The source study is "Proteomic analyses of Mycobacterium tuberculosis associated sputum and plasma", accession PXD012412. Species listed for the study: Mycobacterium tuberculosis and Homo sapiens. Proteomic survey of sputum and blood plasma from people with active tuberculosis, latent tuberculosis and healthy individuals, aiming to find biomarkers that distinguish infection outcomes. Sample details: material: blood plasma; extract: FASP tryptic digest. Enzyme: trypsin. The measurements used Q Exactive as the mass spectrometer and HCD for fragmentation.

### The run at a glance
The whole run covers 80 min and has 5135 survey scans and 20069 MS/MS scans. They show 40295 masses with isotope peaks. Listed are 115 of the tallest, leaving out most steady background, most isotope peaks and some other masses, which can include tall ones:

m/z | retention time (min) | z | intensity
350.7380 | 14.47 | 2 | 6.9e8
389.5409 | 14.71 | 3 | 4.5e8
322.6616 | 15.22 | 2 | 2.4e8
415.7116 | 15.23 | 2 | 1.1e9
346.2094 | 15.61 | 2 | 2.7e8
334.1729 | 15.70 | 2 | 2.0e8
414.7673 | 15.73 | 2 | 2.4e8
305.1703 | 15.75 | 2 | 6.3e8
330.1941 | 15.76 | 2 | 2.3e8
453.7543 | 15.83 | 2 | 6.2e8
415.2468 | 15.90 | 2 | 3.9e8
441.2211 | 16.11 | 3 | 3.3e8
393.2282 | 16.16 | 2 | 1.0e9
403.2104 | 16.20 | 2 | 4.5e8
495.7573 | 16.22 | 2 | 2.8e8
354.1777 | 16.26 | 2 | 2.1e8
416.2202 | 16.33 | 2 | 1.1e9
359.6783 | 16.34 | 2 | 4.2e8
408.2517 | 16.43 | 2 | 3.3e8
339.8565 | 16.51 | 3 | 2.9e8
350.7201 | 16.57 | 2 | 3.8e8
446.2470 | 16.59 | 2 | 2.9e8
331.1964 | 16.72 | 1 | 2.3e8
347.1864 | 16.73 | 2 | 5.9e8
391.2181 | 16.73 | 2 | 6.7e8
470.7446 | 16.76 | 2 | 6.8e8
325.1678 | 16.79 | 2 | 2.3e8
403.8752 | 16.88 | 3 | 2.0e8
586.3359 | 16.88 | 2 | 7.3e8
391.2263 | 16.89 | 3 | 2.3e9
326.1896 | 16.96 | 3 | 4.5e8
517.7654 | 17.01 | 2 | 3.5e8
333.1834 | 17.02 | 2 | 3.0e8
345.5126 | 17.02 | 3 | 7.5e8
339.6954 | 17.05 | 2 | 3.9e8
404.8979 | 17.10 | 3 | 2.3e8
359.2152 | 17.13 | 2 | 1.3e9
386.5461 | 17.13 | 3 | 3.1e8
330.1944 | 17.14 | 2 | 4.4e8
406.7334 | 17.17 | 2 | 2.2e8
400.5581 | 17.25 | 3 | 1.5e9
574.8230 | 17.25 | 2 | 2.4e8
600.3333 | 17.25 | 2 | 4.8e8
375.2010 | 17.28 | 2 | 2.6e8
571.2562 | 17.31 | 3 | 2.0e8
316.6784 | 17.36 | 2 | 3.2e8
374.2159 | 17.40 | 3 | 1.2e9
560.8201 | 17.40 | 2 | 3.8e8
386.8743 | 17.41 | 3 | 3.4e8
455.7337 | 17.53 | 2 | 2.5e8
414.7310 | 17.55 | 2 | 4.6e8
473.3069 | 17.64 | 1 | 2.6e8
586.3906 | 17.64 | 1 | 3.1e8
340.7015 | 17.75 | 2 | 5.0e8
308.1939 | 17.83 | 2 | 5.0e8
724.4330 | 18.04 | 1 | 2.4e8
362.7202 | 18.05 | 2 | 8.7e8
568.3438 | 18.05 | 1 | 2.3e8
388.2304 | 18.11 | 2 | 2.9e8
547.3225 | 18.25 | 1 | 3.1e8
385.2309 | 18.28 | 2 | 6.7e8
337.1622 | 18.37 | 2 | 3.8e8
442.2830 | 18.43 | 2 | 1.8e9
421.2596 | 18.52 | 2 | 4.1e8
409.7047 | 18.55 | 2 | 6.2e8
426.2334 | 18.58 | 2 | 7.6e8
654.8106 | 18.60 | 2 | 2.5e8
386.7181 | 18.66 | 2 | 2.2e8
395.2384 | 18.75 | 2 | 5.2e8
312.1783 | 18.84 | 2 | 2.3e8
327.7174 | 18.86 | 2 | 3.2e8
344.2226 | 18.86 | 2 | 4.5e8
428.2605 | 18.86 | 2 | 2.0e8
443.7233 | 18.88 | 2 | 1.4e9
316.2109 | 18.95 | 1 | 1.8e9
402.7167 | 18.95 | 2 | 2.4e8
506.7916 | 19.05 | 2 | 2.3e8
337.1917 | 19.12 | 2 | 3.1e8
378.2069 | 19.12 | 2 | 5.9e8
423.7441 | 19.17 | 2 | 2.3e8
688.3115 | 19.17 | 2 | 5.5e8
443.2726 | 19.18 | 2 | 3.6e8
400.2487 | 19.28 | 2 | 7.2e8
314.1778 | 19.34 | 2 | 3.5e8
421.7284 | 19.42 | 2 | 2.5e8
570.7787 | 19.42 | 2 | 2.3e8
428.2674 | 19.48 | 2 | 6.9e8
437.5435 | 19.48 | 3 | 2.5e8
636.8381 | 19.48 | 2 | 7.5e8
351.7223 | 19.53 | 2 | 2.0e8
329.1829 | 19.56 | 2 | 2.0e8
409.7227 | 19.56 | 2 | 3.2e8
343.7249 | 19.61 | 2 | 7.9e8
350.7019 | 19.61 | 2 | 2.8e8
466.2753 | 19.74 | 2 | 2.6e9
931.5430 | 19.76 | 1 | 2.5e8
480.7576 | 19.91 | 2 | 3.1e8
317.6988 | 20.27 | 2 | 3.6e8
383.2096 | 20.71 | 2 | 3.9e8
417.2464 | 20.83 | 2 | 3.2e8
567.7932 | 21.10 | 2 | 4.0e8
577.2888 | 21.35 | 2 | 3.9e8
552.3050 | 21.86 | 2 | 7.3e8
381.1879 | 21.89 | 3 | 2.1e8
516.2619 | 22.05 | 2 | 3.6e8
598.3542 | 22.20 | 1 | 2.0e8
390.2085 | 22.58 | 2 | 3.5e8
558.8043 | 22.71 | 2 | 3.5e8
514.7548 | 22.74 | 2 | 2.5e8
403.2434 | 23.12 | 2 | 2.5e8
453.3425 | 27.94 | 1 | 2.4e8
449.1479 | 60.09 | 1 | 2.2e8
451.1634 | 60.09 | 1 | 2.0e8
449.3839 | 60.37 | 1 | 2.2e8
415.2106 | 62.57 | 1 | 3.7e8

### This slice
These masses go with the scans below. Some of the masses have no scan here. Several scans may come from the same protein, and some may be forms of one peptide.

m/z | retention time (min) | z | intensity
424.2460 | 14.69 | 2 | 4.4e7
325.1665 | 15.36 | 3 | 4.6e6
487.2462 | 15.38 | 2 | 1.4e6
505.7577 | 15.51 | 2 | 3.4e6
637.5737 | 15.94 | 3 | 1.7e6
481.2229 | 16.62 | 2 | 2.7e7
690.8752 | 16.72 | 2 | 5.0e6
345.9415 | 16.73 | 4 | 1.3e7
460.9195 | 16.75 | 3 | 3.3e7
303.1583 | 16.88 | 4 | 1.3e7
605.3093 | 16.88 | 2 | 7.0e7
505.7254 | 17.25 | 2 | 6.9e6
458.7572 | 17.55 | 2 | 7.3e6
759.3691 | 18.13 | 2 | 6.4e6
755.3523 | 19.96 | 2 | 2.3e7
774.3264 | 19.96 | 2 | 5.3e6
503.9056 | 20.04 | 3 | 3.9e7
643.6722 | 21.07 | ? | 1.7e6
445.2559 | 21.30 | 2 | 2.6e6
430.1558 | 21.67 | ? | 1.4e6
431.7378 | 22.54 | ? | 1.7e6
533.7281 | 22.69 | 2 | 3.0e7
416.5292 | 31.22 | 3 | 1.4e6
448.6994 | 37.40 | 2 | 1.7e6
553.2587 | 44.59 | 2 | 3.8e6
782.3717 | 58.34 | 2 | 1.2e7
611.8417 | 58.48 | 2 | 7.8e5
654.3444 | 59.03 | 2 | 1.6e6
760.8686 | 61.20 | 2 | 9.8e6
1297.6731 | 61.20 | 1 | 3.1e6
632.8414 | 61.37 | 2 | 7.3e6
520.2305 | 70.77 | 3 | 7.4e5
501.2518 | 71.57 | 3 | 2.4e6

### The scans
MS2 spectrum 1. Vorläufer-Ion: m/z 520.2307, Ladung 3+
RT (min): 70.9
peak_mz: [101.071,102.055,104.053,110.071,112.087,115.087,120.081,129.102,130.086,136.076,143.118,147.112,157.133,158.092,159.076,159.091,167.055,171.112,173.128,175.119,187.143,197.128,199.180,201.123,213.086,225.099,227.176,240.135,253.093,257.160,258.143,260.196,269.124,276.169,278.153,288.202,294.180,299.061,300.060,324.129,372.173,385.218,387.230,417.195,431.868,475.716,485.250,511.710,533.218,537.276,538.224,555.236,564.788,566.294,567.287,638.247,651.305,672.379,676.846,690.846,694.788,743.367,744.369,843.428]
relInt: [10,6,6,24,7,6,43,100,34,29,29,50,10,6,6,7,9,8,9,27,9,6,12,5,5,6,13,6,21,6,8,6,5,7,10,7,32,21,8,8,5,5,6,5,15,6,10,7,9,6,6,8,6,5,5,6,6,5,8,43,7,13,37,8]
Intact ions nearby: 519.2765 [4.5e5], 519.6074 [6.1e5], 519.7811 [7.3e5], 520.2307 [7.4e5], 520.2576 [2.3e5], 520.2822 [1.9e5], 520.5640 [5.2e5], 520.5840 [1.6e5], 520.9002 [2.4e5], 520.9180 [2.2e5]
Top hit: GLIDEVNQDFTNR with a calcium ion in place of two protons (+37.947 Da) (unlocalised), 0.40
Fragment ions: [(175.119, "y1 +R"), (537.276, "y4 +FTN"), (638.247, "y10^2"), (694.788, "y11^2 +I"), (171.112, "b2 +GL"), (158.092, "y1-NH3"), (143.118, "a2"), (101.071, "Q immonium"), (102.055, "E immonium"), (112.087, "R-NH3 immonium"), (120.081, "F immonium")]

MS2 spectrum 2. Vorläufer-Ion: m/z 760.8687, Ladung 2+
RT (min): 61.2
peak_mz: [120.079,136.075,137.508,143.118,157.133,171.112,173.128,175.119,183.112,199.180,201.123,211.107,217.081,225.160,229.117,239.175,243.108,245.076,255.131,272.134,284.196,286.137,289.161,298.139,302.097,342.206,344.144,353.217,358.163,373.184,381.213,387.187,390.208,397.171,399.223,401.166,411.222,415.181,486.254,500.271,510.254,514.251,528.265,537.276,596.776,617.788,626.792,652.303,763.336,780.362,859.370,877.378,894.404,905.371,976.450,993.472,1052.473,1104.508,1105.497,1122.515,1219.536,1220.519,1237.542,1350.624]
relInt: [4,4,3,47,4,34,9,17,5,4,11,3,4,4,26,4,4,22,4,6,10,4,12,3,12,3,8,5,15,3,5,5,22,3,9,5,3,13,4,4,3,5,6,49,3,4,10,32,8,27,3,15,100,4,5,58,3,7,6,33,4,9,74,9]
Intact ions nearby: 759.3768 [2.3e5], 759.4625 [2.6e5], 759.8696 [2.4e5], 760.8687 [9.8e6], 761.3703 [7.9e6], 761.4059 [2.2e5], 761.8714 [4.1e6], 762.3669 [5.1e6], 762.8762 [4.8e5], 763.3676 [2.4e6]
Top hit: GLIDEVNQDFTNR, 0.99
Fragment ions: [(175.119, "y1 +R"), (289.161, "y2 +N"), (390.208, "y3 +T"), (537.276, "y4 +F"), (652.303, "y5 +D"), (780.362, "y6 +Q"), (894.404, "y7 +N"), (993.472, "y8 +V"), (1122.515, "y9 +E"), (1237.542, "y10 +D"), (1350.624, "y11 +I"), (171.112, "b2 +GL"), (284.196, "b3 +I"), (399.223, "b4 +D"), (528.265, "b5 +E"), (272.134, "y2-NH3"), (373.184, "y3-NH3"), (763.336, "y6-NH3"), (877.378, "y7-NH3"), (976.450, "y8-NH3"), (1104.508, "y9-H2O"), (1105.497, "y9-NH3"), (1219.536, "y10-H2O"), (1220.519, "y10-NH3"), (381.213, "b4-H2O"), (510.254, "b5-H2O"), (143.118, "a2"), (500.271, "a5"), (201.123, "int ID-CO"), (217.081, "int DE-CO"), (229.117, "int ID"), (243.108, "int NQ"), (245.076, "int DE"), (344.144, "int DEV"), (120.079, "F immonium")]

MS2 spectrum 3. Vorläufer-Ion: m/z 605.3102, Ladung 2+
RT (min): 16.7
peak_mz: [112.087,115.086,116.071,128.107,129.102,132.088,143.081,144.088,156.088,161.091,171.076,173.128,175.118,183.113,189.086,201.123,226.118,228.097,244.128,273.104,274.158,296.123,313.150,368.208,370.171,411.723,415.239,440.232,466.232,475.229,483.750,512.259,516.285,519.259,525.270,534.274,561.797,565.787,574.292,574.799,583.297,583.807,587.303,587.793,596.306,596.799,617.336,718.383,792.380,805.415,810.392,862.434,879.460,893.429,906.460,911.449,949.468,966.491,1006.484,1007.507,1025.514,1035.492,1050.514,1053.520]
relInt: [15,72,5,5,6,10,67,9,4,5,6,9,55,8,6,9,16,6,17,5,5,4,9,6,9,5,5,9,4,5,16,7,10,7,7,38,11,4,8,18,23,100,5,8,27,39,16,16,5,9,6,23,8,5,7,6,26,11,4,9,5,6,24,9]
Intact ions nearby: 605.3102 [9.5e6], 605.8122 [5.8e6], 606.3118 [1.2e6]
Top hit: (+43.01)-VTSGSTTTTRR, 0.90
Fragment ions: [(175.118, "y1 +R"), (368.208, "y6^2"), (411.723, "y7^2 +S"), (879.460, "y8 +G"), (440.232, "y8^2"), (966.491, "y9 +S"), (483.750, "y9^2"), (534.274, "y10^2 +T"), (143.081, "b1 +(+43.01)-V"), (244.128, "b2 +T"), (415.239, "y3-NH3"), (516.285, "y4-NH3"), (617.336, "y5-NH3"), (718.383, "y6-NH3"), (805.415, "y7-NH3"), (862.434, "y8-NH3"), (949.468, "y9-NH3"), (1050.514, "y10-NH3"), (525.270, "y10-H2O^2"), (226.118, "b2-H2O"), (313.150, "b3-H2O"), (370.171, "b4-H2O"), (115.086, "a1"), (596.306, "precursor-H2O^2"), (596.799, "precursor-NH3^2"), (161.091, "int TS-CO"), (171.076, "int TS-H2O"), (189.086, "int TS"), (112.087, "R-NH3 immonium")]

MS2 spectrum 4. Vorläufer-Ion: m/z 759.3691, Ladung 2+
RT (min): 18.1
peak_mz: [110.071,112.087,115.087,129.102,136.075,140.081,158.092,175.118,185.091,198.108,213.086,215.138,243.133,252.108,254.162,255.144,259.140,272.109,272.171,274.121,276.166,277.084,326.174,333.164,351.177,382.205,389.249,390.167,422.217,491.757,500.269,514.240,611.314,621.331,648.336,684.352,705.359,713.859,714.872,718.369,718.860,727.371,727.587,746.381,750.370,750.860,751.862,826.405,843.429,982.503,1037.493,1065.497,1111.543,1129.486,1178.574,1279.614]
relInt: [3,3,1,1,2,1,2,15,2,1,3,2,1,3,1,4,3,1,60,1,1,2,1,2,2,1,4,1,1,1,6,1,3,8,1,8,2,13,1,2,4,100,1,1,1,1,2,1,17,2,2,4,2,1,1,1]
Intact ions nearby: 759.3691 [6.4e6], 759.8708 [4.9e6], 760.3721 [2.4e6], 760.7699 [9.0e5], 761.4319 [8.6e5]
Top hit: M(+15.99)ELERPGGNEITR, 0.99
Fragment ions: [(175.118, "y1 +R"), (276.166, "y2 +T"), (389.249, "y3 +I"), (746.381, "y7"), (843.429, "y8 +P"), (422.217, "y8^2"), (500.269, "y9^2 +R"), (621.331, "y11^2 +LE"), (277.084, "b2 +M(+15.99)E"), (390.167, "b3 +L"), (1129.486, "b10"), (158.092, "y1-NH3"), (259.140, "y2-NH3"), (826.405, "y8-NH3"), (982.503, "y9-NH3"), (491.757, "y9-NH3^2"), (1111.543, "y10-NH3"), (213.086, "b2-CH4SO"), (611.314, "b5-CH4SO"), (1065.497, "b10-CH4SO"), (1178.574, "b11-CH4SO"), (1279.614, "b12-CH4SO"), (727.371, "precursor-CH4SO^2"), (750.370, "precursor-H2O^2"), (750.860, "precursor-NH3^2"), (112.087, "R-NH3 immonium")]

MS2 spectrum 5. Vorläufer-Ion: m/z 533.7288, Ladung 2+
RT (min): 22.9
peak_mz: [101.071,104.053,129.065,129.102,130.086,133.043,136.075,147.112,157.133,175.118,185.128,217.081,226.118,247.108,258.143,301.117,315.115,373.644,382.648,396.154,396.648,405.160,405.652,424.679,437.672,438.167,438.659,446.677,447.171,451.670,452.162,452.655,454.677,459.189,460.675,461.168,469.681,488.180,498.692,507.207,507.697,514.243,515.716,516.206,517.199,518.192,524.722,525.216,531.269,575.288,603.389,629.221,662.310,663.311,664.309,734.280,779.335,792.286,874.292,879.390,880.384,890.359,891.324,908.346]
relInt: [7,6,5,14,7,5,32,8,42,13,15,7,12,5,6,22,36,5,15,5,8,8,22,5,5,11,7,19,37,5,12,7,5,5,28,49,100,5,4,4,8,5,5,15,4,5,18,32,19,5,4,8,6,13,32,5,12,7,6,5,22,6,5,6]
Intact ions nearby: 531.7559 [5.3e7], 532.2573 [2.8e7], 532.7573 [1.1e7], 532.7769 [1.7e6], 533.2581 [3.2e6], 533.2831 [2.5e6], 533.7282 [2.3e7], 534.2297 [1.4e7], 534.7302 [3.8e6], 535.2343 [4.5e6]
Top hit: NSLFEYQK with a calcium ion in place of two protons (+37.947 Da); the site is not settled, 0.35
Fragment ions: [(147.112, "y1 +K"), (629.221, "b5"), (792.286, "b6 +Y"), (129.102, "y1-H2O"), (130.086, "y1-NH3"), (258.143, "y2-NH3"), (734.280, "y5-H2O"), (424.679, "y6-NH3^2"), (524.722, "precursor-H2O^2"), (525.216, "precursor-NH3^2"), (101.071, "Q immonium"), (136.075, "Y immonium")]

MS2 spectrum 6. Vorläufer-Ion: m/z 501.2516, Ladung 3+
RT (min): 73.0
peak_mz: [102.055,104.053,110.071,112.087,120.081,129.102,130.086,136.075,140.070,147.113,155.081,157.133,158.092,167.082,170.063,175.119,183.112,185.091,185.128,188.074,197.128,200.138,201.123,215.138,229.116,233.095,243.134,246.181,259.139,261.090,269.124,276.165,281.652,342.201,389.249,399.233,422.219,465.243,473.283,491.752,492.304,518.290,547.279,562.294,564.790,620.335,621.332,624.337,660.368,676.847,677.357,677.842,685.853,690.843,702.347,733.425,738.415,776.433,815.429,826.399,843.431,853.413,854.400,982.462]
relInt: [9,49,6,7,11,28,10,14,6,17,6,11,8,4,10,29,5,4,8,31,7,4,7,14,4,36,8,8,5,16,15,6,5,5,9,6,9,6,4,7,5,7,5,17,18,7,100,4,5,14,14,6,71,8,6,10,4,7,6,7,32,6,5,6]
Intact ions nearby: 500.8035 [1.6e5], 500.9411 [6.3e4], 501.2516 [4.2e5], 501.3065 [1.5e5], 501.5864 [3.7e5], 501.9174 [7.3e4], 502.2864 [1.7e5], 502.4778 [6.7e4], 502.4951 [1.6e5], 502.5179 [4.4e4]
Against scan 4, the neutral mass is about 15.99 Da lighter. Recurring here: scan 4's y1, y2, y3, y8, y8^2 and y11^2. Moved by the same mass: scan 4's b2 to 261.090.
Top hit: MELERPGGNEITR, 0.99
Fragment ions: [(175.119, "y1 +R"), (276.165, "y2 +T"), (389.249, "y3 +I"), (518.290, "y4 +E"), (843.431, "y8"), (422.219, "y8^2"), (564.790, "y10^2 +ER"), (621.332, "y11^2 +L"), (685.853, "y12^2 +E"), (261.090, "b2 +ME"), (158.092, "y1-NH3"), (259.139, "y2-NH3"), (826.399, "y8-NH3"), (491.752, "y9-NH3^2"), (676.847, "y12-H2O^2"), (233.095, "a2"), (155.081, "int PG"), (197.128, "int IT-H2O"), (215.138, "int IT"), (243.134, "int EL"), (399.233, "int LER"), (102.055, "E immonium"), (104.053, "M immonium"), (112.087, "R-NH3 immonium")]

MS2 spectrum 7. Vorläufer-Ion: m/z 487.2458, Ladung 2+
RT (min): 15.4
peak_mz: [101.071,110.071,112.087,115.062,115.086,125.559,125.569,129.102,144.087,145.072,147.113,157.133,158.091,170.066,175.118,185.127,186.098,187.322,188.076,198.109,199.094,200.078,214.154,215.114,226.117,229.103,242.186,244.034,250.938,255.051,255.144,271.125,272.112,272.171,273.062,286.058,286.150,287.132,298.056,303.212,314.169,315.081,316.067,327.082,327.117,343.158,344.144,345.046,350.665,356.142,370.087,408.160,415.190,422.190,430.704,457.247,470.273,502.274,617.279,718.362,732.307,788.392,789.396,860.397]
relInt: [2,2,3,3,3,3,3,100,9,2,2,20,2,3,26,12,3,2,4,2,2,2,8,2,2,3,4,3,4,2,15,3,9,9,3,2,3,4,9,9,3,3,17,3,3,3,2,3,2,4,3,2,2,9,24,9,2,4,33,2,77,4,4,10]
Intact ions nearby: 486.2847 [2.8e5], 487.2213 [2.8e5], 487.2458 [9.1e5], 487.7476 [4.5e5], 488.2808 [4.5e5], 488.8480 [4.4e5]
Top hit: IKDC(+57.02)GQPR, 0.99
Fragment ions: [(175.118, "y1 +R"), (272.171, "y2 +P"), (457.247, "y4 +GQ"), (617.279, "y5 +C(+57.02)"), (732.307, "y6 +D"), (860.397, "y7 +K"), (430.704, "y7^2"), (242.186, "b2 +IK"), (158.091, "y1-NH3"), (255.144, "y2-NH3"), (422.190, "y7-NH3^2"), (226.117, "int QP"), (101.071, "Q immonium"), (112.087, "R-NH3 immonium")]

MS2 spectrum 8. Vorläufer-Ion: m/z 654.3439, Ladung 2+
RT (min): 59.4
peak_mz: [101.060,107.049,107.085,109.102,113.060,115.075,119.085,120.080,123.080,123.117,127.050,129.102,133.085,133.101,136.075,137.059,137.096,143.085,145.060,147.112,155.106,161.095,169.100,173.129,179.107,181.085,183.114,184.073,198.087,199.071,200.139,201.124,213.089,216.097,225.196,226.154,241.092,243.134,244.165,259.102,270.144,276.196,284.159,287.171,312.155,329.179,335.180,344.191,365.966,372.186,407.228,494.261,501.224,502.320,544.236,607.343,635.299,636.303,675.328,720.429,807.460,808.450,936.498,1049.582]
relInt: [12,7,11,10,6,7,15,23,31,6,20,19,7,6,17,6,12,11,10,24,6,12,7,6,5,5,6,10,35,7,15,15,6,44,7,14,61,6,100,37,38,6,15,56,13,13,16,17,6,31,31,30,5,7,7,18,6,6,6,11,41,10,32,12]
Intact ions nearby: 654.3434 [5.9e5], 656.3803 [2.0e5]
Top hit: (+43.01)-TNLESILSYPK, 0.90
Fragment ions: [(147.112, "y1 +K"), (244.165, "y2 +P"), (407.228, "y3 +Y"), (494.261, "y4 +S"), (607.343, "y5 +L"), (720.429, "y6 +I"), (807.460, "y7 +S"), (936.498, "y8 +E"), (1049.582, "y9 +L"), (145.060, "b1 +(+43.01)-T"), (259.102, "b2 +N"), (372.186, "b3 +L"), (501.224, "b4 +E"), (129.102, "y1-H2O"), (226.154, "y2-H2O"), (241.092, "b2-H2O"), (344.191, "a3"), (173.129, "int SI-CO"), (201.124, "int SI"), (243.134, "int LE"), (136.075, "Y immonium")]

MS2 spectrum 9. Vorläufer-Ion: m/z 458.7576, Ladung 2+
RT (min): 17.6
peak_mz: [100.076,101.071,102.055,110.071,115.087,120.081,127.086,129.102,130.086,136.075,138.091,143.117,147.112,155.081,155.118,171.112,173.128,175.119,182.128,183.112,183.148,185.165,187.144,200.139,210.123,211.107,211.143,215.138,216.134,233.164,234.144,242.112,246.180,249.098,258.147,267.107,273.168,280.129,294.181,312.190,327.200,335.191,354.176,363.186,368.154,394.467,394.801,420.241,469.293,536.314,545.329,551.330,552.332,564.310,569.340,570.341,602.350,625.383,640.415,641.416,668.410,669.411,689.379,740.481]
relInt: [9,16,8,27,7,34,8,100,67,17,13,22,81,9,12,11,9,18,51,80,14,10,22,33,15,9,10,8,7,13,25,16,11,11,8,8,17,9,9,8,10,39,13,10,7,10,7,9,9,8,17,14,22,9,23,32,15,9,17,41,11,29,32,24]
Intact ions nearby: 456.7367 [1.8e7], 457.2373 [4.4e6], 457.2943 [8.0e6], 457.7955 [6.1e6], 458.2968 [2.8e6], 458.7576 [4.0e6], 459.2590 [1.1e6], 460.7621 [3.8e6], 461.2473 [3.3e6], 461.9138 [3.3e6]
Top hit: QVSGPLTSK, 0.99
Fragment ions: [(147.112, "y1 +K"), (234.144, "y2 +S"), (335.191, "y3 +T"), (545.329, "y5 +PL"), (273.168, "y5^2"), (602.350, "y6 +G"), (689.379, "y7 +S"), (129.102, "y1-H2O"), (130.086, "y1-NH3"), (216.134, "y2-H2O"), (210.123, "b2-H2O"), (211.107, "b2-NH3"), (354.176, "b4-H2O"), (564.310, "b6-H2O"), (101.071, "a1"), (200.139, "a2"), (242.112, "int SGP"), (294.181, "int PLT-H2O"), (312.190, "int PLT")]

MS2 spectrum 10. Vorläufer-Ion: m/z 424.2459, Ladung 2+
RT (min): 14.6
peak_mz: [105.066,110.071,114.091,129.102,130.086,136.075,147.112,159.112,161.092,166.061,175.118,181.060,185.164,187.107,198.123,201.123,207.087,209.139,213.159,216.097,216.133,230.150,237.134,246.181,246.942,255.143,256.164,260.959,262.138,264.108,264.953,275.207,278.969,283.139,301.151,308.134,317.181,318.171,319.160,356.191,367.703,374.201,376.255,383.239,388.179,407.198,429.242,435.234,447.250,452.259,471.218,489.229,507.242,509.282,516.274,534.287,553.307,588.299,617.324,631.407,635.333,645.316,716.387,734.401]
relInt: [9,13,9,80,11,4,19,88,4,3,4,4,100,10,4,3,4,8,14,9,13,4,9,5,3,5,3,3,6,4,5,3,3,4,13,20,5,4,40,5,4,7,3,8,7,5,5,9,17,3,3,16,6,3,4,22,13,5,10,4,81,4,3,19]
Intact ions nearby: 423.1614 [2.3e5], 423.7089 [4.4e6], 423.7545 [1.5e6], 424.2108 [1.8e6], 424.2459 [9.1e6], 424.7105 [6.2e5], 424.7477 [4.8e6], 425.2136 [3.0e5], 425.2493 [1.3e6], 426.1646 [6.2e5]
Top hit: LVTSKGDK, 0.99
Fragment ions: [(147.112, "y1 +K"), (262.138, "y2 +D"), (319.160, "y3 +G"), (447.250, "y4 +K"), (534.287, "y5 +S"), (635.333, "y6 +T"), (318.171, "y6^2"), (734.401, "y7 +V"), (367.703, "y7^2"), (213.159, "b2 +LV"), (129.102, "y1-H2O"), (130.086, "y1-NH3"), (301.151, "y3-H2O"), (429.242, "y4-H2O"), (516.274, "y5-H2O"), (617.324, "y6-H2O"), (716.387, "y7-H2O"), (256.164, "b5-H2O^2"), (185.164, "a2"), (198.123, "int SK-H2O"), (201.123, "int VT"), (216.133, "int SK"), (317.181, "int TSK"), (374.201, "int TSKG"), (388.179, "int SKGD")]

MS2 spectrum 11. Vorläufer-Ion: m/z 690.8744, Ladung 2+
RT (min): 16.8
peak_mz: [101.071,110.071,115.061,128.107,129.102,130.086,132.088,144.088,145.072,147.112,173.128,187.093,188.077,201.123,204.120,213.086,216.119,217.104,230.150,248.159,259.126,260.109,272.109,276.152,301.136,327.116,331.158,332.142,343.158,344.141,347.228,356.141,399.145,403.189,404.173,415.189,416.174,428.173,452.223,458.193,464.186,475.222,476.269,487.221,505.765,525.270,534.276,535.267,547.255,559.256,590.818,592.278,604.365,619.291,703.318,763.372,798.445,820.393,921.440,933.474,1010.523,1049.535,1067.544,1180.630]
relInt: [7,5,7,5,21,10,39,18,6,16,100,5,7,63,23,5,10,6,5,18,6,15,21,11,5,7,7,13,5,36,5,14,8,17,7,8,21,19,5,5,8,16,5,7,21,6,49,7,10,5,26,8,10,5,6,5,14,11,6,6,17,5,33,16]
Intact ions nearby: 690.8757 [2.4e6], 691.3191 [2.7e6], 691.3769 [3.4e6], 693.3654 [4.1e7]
Top hit: TVIGPDGHKEVTK, 0.99
Fragment ions: [(147.112, "y1 +K"), (248.159, "y2 +T"), (347.228, "y3 +V"), (476.269, "y4 +E"), (604.365, "y5 +K"), (798.445, "y7 +GH"), (1010.523, "y9 +PD"), (505.765, "y9^2"), (1067.544, "y10 +G"), (534.276, "y10^2"), (1180.630, "y11 +I"), (590.818, "y11^2"), (201.123, "b2 +TV"), (129.102, "y1-H2O"), (130.086, "y1-NH3"), (230.150, "y2-H2O"), (1049.535, "y10-H2O"), (525.270, "y10-H2O^2"), (173.128, "a2"), (213.086, "int PD"), (452.223, "int GHKE"), (110.071, "H immonium")]

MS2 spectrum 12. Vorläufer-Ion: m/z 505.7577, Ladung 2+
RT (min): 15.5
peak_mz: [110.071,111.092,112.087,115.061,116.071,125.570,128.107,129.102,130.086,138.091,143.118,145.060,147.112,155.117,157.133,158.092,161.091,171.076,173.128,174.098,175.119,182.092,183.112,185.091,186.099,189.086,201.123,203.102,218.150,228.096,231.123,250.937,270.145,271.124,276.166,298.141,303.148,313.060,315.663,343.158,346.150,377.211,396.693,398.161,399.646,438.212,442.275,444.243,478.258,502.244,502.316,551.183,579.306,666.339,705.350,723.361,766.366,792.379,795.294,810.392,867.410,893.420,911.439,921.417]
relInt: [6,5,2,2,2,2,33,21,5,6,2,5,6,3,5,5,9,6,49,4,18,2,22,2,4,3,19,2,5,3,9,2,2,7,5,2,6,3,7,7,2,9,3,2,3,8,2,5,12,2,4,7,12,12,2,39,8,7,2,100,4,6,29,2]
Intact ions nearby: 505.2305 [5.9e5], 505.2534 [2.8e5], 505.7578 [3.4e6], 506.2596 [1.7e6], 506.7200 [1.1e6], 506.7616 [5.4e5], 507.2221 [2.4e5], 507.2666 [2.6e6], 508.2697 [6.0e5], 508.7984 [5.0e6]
Top hit: VTSGSTTTTR, 0.99
Fragment ions: [(175.119, "y1 +R"), (276.166, "y2 +T"), (377.211, "y3 +T"), (478.258, "y4 +T"), (579.306, "y5 +T"), (666.339, "y6 +S"), (723.361, "y7 +G"), (810.392, "y8 +S"), (911.439, "y9 +T"), (201.123, "b2 +VT"), (158.092, "y1-NH3"), (705.350, "y7-H2O"), (792.379, "y8-H2O"), (396.693, "y8-H2O^2"), (183.112, "b2-H2O"), (270.145, "b3-H2O"), (173.128, "a2"), (145.060, "int SG"), (161.091, "int TS-CO"), (171.076, "int TS-H2O"), (185.091, "int TT-H2O"), (189.086, "int TS"), (203.102, "int TT"), (112.087, "R-NH3 immonium")]

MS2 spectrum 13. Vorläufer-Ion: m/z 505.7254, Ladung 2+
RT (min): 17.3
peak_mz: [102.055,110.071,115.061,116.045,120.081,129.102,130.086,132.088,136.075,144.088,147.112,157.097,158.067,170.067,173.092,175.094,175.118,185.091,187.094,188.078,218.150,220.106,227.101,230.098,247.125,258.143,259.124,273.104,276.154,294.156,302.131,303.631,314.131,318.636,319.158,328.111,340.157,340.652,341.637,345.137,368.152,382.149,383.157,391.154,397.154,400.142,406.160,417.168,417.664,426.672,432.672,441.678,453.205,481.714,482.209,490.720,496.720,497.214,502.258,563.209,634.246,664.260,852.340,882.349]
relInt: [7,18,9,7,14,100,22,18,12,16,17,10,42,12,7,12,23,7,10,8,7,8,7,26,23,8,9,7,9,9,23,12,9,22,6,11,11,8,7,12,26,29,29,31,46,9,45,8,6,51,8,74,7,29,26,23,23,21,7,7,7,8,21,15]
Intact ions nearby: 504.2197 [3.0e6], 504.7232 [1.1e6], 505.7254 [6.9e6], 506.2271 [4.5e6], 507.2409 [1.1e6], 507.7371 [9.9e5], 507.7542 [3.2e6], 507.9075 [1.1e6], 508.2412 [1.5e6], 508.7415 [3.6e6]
Top hit: SPELQAEAK with a calcium ion in place of two protons (+37.947 Da) (unlocalised), 0.25
Fragment ions: [(147.112, "y1 +K"), (218.150, "y2 +A"), (185.091, "b2 +SP"), (314.131, "b3 +E"), (129.102, "y1-H2O"), (130.086, "y1-NH3"), (340.157, "y6-H2O^2"), (340.652, "y6-NH3^2"), (453.205, "y8-H2O^2"), (157.097, "a2"), (496.720, "precursor-H2O^2"), (497.214, "precursor-NH3^2"), (102.055, "E immonium")]

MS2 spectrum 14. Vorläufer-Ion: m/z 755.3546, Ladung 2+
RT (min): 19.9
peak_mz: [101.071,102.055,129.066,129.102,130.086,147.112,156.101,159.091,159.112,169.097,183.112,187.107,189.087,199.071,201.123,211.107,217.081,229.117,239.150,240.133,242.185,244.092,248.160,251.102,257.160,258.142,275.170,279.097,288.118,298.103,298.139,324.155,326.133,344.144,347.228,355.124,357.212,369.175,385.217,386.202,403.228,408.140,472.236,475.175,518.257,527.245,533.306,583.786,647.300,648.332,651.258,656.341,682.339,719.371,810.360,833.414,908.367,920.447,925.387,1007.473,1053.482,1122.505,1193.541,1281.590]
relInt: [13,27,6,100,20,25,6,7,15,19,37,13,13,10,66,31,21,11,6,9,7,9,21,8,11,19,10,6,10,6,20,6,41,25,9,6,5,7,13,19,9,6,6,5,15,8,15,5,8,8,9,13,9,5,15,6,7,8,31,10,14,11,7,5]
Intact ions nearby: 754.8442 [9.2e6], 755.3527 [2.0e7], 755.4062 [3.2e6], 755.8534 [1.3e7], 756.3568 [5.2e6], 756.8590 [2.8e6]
Top hit: EVDLKDYEDQQK, 0.99
Fragment ions: [(147.112, "y1 +K"), (275.170, "y2 +Q"), (403.228, "y3 +Q"), (518.257, "y4 +D"), (647.300, "y5 +E"), (810.360, "y6 +Y"), (925.387, "y7 +D"), (1053.482, "y8 +K"), (527.245, "y8^2"), (583.786, "y9^2 +L"), (1281.590, "y10 +D"), (229.117, "b2 +EV"), (344.144, "b3 +D"), (129.102, "y1-H2O"), (130.086, "y1-NH3"), (257.160, "y2-H2O"), (258.142, "y2-NH3"), (385.217, "y3-H2O"), (386.202, "y3-NH3"), (908.367, "y7-NH3"), (211.107, "b2-H2O"), (326.133, "b3-H2O"), (682.339, "b6-H2O"), (102.055, "a1"), (201.123, "a2"), (242.185, "int LK"), (244.092, "int DQ"), (251.102, "int DY-CO"), (279.097, "int DY"), (357.212, "int DLK"), (408.140, "int DYE"), (472.236, "int DLKD"), (101.071, "Q immonium")]
Likely co-fragmented peptide: VSEADSSNADWVTK, charge 2, m/z 754.84; its peaks: b2 187.107, y2 248.160, y3 347.228, y4 533.306, y5 648.332, y6 719.371, y7 833.414, y8 920.447, y9 1007.473, y10 1122.505, y11 1193.541

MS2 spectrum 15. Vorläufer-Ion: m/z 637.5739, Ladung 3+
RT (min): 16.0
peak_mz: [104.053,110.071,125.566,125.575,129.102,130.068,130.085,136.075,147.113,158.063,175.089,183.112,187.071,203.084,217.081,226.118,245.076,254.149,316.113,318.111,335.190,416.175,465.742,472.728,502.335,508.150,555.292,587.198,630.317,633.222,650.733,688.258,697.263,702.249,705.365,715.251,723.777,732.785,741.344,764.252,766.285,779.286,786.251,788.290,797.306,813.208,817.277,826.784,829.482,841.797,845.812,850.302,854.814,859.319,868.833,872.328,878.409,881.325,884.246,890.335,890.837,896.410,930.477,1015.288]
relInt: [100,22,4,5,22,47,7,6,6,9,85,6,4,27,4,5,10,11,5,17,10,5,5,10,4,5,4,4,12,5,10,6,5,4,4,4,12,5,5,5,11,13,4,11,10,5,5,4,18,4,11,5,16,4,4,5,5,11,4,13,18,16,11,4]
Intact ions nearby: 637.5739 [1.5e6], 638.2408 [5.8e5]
Top hit: MADEAGSEADHEGTHSTK, carrying a calcium ion in place of two protons (+37.947 Da) at an undetermined site, 0.90
Fragment ions: [(147.113, "y1 +K"), (335.190, "y3 +ST"), (630.317, "y6 +GTH"), (896.410, "y8 +HE"), (697.263, "y13^2"), (732.785, "y14^2 +A"), (797.306, "y15^2 +E"), (854.814, "y16^2 +D"), (890.335, "y17^2 +A"), (203.084, "b2 +MA"), (318.111, "b3 +D"), (1015.288, "b10"), (129.102, "y1-H2O"), (130.085, "y1-NH3"), (555.292, "y5-H2O"), (741.344, "y7-H2O"), (878.409, "y8-H2O"), (688.258, "y13-H2O^2"), (723.777, "y14-H2O^2"), (788.290, "y15-H2O^2"), (845.812, "y16-H2O^2"), (881.325, "y17-H2O^2"), (175.089, "a2"), (187.071, "int AD"), (217.081, "int DE-CO"), (245.076, "int DE"), (316.113, "int ADE"), (104.053, "M immonium"), (110.071, "H immonium"), (890.837, "y17^2+i")]

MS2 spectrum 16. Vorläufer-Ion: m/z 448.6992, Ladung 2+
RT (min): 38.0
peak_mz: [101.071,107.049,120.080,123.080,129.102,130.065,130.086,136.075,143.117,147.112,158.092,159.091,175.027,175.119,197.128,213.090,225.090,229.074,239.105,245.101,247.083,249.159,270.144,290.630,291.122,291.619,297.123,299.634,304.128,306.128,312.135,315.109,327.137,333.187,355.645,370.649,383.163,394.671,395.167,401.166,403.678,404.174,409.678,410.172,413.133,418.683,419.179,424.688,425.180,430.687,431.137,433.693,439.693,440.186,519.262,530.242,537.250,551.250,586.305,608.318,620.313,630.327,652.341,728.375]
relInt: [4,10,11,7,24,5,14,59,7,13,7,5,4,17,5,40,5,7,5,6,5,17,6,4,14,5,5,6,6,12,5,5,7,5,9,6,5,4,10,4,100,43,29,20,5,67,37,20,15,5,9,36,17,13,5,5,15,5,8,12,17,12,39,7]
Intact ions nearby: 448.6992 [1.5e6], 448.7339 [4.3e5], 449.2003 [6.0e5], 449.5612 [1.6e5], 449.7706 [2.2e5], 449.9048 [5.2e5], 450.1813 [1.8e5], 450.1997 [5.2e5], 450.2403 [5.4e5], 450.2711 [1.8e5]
Top hit: QSC(+57.02)WASR selected as M+2, 0.40
Fragment ions: [(175.119, "y1 +R"), (333.187, "y3 +AS"), (519.262, "y4 +W"), (158.092, "y1-NH3"), (101.071, "a1"), (159.091, "W immonium")]

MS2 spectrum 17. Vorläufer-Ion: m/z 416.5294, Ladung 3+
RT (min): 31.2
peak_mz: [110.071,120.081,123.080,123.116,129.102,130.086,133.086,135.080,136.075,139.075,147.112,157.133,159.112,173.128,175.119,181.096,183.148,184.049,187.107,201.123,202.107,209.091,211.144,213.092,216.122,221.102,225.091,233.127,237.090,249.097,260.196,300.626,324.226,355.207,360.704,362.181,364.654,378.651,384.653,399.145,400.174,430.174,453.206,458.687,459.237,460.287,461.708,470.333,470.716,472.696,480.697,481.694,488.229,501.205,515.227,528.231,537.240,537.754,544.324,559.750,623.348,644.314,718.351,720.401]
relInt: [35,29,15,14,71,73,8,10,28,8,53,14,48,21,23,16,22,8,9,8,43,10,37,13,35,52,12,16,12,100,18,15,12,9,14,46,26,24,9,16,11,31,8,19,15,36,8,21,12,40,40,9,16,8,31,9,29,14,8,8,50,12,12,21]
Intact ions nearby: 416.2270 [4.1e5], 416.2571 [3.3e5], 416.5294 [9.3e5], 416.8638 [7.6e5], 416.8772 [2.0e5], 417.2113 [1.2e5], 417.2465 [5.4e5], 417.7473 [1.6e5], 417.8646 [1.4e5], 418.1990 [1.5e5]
Top hit: MRAELEYGLK + a calcium ion in place of two protons (+37.947 Da) (site open), 0.90
Fragment ions: [(147.112, "y1 +K"), (260.196, "y2 +L"), (159.112, "y3^2 +G"), (488.229, "b4"), (384.653, "b6^2 +LE(+37.95)"), (129.102, "y1-H2O"), (130.086, "y1-NH3"), (136.075, "Y immonium")]

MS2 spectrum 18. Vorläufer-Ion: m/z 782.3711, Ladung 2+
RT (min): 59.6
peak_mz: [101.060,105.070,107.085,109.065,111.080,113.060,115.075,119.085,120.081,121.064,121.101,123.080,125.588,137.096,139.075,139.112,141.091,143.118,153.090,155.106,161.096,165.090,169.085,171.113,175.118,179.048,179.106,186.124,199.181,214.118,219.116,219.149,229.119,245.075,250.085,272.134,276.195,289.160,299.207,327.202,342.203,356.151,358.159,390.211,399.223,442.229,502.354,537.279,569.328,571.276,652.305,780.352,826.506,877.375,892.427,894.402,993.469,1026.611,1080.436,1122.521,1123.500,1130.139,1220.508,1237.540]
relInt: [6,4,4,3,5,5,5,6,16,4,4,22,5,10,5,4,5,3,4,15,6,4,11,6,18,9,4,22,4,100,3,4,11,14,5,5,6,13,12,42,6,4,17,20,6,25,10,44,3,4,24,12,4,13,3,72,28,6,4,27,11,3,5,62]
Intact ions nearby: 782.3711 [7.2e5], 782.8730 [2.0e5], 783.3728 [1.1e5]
Compared with scan 2, this peptide measures about 43.00 Da heavier. The peaks in common include scan 2's y3, y4, y5, y6, y7, y8, y9 and y10. Shifted by that mass: scan 2's b2 to 214.118, b3 to 327.202, b4 to 442.229, b5 to 571.276.
Top hit: (+43.01)-GLIDEVNQDFTNR, 0.90
Fragment ions: [(175.118, "y1 +R"), (289.160, "y2 +N"), (390.211, "y3 +T"), (537.279, "y4 +F"), (652.305, "y5 +D"), (780.352, "y6 +Q"), (894.402, "y7 +N"), (993.469, "y8 +V"), (1122.521, "y9 +E"), (1237.540, "y10 +D"), (214.118, "b2 +(+43.01)-GL"), (327.202, "b3 +I"), (442.229, "b4 +D"), (571.276, "b5 +E"), (272.134, "y2-NH3"), (877.375, "y7-NH3"), (1220.508, "y10-NH3"), (186.124, "a2"), (299.207, "a3"), (229.119, "int ID"), (245.075, "int DE"), (342.203, "int LID"), (358.159, "int IDE"), (120.081, "F immonium")]

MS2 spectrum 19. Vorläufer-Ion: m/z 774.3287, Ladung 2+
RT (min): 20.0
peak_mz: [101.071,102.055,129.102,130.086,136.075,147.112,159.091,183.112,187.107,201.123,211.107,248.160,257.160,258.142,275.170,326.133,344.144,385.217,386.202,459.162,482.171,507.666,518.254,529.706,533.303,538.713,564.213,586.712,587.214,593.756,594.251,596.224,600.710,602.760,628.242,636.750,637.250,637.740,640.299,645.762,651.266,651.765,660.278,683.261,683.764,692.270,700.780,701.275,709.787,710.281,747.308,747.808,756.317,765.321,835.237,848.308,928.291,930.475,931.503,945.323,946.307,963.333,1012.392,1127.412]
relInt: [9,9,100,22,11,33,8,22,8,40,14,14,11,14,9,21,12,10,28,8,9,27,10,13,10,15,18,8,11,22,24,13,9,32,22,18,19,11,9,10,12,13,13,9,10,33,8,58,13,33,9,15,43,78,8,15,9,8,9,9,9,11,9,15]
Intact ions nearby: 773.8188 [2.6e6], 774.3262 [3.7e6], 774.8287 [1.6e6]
Relative to scan 14, the neutral mass is about 37.95 Da heavier. The peaks in common include that scan's b3, y1, y2 and y4. Shifted by that mass, divided by the ion's charge: scan 14's y7 to 963.333, y9^2 to 602.760.
Top hit: EVDLKDYEDQQK plus a calcium ion in place of two protons (+37.947 Da), site not determined, 0.90
Fragment ions: [(147.112, "y1 +K"), (275.170, "y2 +Q"), (518.254, "y4 +DQ"), (963.333, "y7 +D(+37.95)YE"), (482.171, "y7^2"), (602.760, "y9^2 +LK"), (660.278, "y10^2 +D"), (344.144, "b3 +EVD"), (637.250, "b10^2"), (701.275, "b11^2 +Q"), (129.102, "y1-H2O"), (130.086, "y1-NH3"), (257.160, "y2-H2O"), (258.142, "y2-NH3"), (385.217, "y3-H2O"), (386.202, "y3-NH3"), (945.323, "y7-H2O"), (946.307, "y7-NH3"), (593.756, "y9-H2O^2"), (594.251, "y9-NH3^2"), (651.266, "y10-H2O^2"), (651.765, "y10-NH3^2"), (211.107, "b2-H2O"), (326.133, "b3-H2O"), (1012.392, "b8-H2O"), (1127.412, "b9-H2O"), (564.213, "b9-H2O^2"), (628.242, "b10-H2O^2"), (692.270, "b11-H2O^2"), (102.055, "a1"), (201.123, "a2"), (765.321, "precursor-H2O^2"), (101.071, "Q immonium"), (136.075, "Y immonium")]

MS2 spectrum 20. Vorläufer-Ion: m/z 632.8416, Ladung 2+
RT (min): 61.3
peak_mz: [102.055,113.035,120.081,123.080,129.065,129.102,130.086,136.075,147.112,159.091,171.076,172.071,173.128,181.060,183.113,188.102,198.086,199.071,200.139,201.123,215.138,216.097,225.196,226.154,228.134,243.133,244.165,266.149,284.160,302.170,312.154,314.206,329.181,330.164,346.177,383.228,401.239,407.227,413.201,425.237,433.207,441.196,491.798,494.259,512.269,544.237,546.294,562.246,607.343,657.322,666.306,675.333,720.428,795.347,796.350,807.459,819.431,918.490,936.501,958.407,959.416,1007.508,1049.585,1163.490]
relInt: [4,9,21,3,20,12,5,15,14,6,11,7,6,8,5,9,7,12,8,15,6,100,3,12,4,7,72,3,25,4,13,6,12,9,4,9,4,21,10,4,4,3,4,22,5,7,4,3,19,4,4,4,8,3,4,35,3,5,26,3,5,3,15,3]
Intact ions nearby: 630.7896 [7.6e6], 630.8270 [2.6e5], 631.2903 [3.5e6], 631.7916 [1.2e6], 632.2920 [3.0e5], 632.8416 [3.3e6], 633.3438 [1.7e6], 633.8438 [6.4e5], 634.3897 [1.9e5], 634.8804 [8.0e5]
Against scan 8, the neutral mass is about 43.00 Da lighter. Recurring here: scan 8's y2, y3, y4, y5, y6, y7, y8 and y9. Shifted by that mass: that scan's b2 to 216.097, b3 to 329.181.
Top hit: TNLESILSYPK, 0.99
Fragment ions: [(147.112, "y1 +K"), (244.165, "y2 +P"), (407.227, "y3 +Y"), (494.259, "y4 +S"), (607.343, "y5 +L"), (720.428, "y6 +I"), (807.459, "y7 +S"), (936.501, "y8 +E"), (1049.585, "y9 +L"), (216.097, "b2 +TN"), (329.181, "b3 +L"), (129.102, "y1-H2O"), (130.086, "y1-NH3"), (226.154, "y2-H2O"), (918.490, "y8-H2O"), (198.086, "b2-H2O"), (199.071, "b2-NH3"), (312.154, "b3-NH3"), (441.196, "b4-NH3"), (188.102, "a2"), (173.128, "int SI-CO"), (183.113, "int SI-H2O"), (200.139, "int NL-CO"), (201.123, "int SI"), (215.138, "int LE-CO"), (228.134, "int NL"), (243.133, "int LE"), (314.206, "int SIL"), (330.164, "int LES"), (401.239, "int SILS"), (102.055, "E immonium"), (136.075, "Y immonium")]

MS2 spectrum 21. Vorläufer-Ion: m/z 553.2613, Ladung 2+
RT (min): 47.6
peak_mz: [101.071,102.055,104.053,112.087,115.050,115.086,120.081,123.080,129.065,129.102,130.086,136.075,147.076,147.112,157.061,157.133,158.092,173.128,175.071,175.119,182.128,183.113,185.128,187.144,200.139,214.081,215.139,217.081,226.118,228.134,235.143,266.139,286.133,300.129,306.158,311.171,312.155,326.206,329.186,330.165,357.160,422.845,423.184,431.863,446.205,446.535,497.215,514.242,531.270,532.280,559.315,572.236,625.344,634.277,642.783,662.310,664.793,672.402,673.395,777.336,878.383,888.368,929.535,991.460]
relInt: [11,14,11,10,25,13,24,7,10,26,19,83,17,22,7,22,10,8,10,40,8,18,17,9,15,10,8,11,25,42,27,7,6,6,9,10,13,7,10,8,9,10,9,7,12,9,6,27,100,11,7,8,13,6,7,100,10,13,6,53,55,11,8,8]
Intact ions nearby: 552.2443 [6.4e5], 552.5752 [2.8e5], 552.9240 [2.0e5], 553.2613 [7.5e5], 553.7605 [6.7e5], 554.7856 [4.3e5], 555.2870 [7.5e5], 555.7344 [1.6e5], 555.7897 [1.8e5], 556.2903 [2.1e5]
Top hit: (+43.01)-ALTDMPQMR, 0.85
Fragment ions: [(175.119, "y1 +R"), (306.158, "y2 +M"), (531.270, "y4 +PQ"), (266.139, "y4^2"), (662.310, "y5 +M"), (777.336, "y6 +D"), (878.383, "y7 +T"), (991.460, "y8 +L"), (115.050, "b1 +(+43.01)-A"), (228.134, "b2 +L"), (158.092, "y1-NH3"), (514.242, "y4-NH3"), (311.171, "b3-H2O"), (200.139, "a2"), (187.144, "int LT-CO"), (215.139, "int LT"), (217.081, "int TD"), (226.118, "int PQ"), (312.155, "int LTD-H2O"), (330.165, "int LTD"), (357.160, "int MPQ"), (101.071, "Q immonium"), (104.053, "M immonium"), (112.087, "R-NH3 immonium")]

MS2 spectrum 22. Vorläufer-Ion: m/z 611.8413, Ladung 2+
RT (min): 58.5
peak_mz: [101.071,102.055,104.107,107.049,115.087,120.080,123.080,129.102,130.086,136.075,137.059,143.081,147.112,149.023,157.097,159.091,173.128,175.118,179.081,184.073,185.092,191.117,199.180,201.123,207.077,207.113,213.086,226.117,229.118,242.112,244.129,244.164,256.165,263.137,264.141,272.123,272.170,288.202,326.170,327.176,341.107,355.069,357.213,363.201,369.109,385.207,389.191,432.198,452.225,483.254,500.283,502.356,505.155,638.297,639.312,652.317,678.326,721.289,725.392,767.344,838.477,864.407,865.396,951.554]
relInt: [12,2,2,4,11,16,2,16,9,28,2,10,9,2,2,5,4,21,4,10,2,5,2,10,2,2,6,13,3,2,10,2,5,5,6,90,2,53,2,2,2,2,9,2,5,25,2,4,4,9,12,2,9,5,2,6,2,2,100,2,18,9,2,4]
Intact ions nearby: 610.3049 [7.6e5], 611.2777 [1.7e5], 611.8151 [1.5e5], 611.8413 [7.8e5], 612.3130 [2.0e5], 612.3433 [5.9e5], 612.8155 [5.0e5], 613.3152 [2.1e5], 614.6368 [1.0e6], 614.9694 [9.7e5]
Top hit: (+43.01)-DLLLPQPDLR, 0.80
Fragment ions: [(175.118, "y1 +R"), (288.202, "y2 +L"), (500.283, "y4 +PD"), (725.392, "y6 +PQ"), (363.201, "y6^2"), (838.477, "y7 +L"), (951.554, "y8 +L"), (272.123, "b2 +(+43.01)-DL"), (385.207, "b3 +L"), (483.254, "y4-NH3"), (244.129, "a2"), (357.213, "a3"), (185.092, "int PD-CO"), (201.123, "int DL-CO"), (213.086, "int PD"), (226.117, "int PQ"), (229.118, "int DL"), (326.170, "int PDL"), (101.071, "Q immonium")]

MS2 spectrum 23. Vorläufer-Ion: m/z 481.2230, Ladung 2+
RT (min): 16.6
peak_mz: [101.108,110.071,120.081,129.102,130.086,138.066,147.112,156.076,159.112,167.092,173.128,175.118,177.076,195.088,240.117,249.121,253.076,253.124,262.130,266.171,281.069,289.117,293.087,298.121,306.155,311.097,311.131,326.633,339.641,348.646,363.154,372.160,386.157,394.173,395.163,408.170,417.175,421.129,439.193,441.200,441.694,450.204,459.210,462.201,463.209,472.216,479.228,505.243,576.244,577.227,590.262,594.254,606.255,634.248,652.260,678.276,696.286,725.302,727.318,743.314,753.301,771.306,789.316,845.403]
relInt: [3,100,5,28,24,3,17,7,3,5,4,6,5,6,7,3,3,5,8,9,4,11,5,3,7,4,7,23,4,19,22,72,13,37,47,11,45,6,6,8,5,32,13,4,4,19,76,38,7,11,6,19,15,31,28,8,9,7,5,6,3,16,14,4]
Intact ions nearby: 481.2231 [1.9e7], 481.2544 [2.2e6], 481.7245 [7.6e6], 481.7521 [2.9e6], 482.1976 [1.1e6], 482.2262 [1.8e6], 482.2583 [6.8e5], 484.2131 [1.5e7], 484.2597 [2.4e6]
Top hit: unidentified

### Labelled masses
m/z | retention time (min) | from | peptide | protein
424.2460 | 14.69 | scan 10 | LVTSKGDK | FGA
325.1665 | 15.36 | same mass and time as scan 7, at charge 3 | IKDC(+57.02)GQPR | C1R
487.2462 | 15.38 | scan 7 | IKDC(+57.02)GQPR | C1R
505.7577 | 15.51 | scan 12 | VTSGSTTTTR | FGA
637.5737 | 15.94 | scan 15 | MADEAGSEADHEGTHSTK, carrying a calcium ion in place of two protons (+37.947 Da) at an undetermined site | FGA
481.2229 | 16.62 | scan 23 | not assigned | -
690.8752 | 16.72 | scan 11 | TVIGPDGHKEVTK | FGA
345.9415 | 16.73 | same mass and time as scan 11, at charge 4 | TVIGPDGHKEVTK | FGA
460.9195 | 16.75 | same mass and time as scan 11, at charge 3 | TVIGPDGHKEVTK | FGA
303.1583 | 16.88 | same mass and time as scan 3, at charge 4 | (+43.01)-VTSGSTTTTRR | FGA
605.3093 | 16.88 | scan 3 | (+43.01)-VTSGSTTTTRR | FGA
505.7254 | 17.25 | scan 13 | SPELQAEAK with a calcium ion in place of two protons (+37.947 Da); the site is not settled (only a guess) | APOA2, if the peptide is right
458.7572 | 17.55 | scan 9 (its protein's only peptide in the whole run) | QVSGPLTSK | SHBG (rests on one peptide)
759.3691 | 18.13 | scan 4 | M(+15.99)ELERPGGNEITR | FGA
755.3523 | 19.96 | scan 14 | EVDLKDYEDQQK | FGA
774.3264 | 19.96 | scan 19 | EVDLKDYEDQQK and a calcium ion in place of two protons (+37.947 Da), position not fixed by the fragments | FGA
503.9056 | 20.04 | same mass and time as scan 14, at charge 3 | EVDLKDYEDQQK | FGA
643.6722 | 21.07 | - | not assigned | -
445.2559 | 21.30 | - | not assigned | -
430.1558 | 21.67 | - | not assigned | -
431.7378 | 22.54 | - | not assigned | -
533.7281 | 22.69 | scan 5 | NSLFEYQK, carrying a calcium ion in place of two protons (+37.947 Da) at an undetermined site (only a guess) | FGA, if the peptide is right
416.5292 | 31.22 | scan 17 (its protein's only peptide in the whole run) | MRAELEYGLK + a calcium ion in place of two protons (+37.947 Da) (site open) | HKDC1 (rests on one peptide)
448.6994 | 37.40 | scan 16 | QSC(+57.02)WASR selected as M+2 (only a guess) | ATRN, if the peptide is right
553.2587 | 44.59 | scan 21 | (+43.01)-ALTDMPQMR | FGA
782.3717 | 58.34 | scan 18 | (+43.01)-GLIDEVNQDFTNR | FGA
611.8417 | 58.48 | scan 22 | (+43.01)-DLLLPQPDLR (uncertain) | LRG1, if the peptide is right
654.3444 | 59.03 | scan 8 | (+43.01)-TNLESILSYPK | SERPING1
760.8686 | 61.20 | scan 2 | GLIDEVNQDFTNR | FGA
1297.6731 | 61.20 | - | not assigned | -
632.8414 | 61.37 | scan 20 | TNLESILSYPK | SERPING1
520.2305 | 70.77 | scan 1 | GLIDEVNQDFTNR + a calcium ion in place of two protons (+37.947 Da) (site open) (only a guess) | FGA, if the peptide is right
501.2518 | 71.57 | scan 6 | MELERPGGNEITR | FGA

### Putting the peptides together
- Scans 2, 3, 4, 6, 10, 11, 12, 14, 15, 18, 19 and 21: 9 peptides of Fibrinogen alpha chain (FGA, P02671). These scans cover residues 72-84, 191-202, 250-271, 433-440, 449-459, 468-480 and 603-620 of its 866 residues. Scans 1 and 5 may belong here too.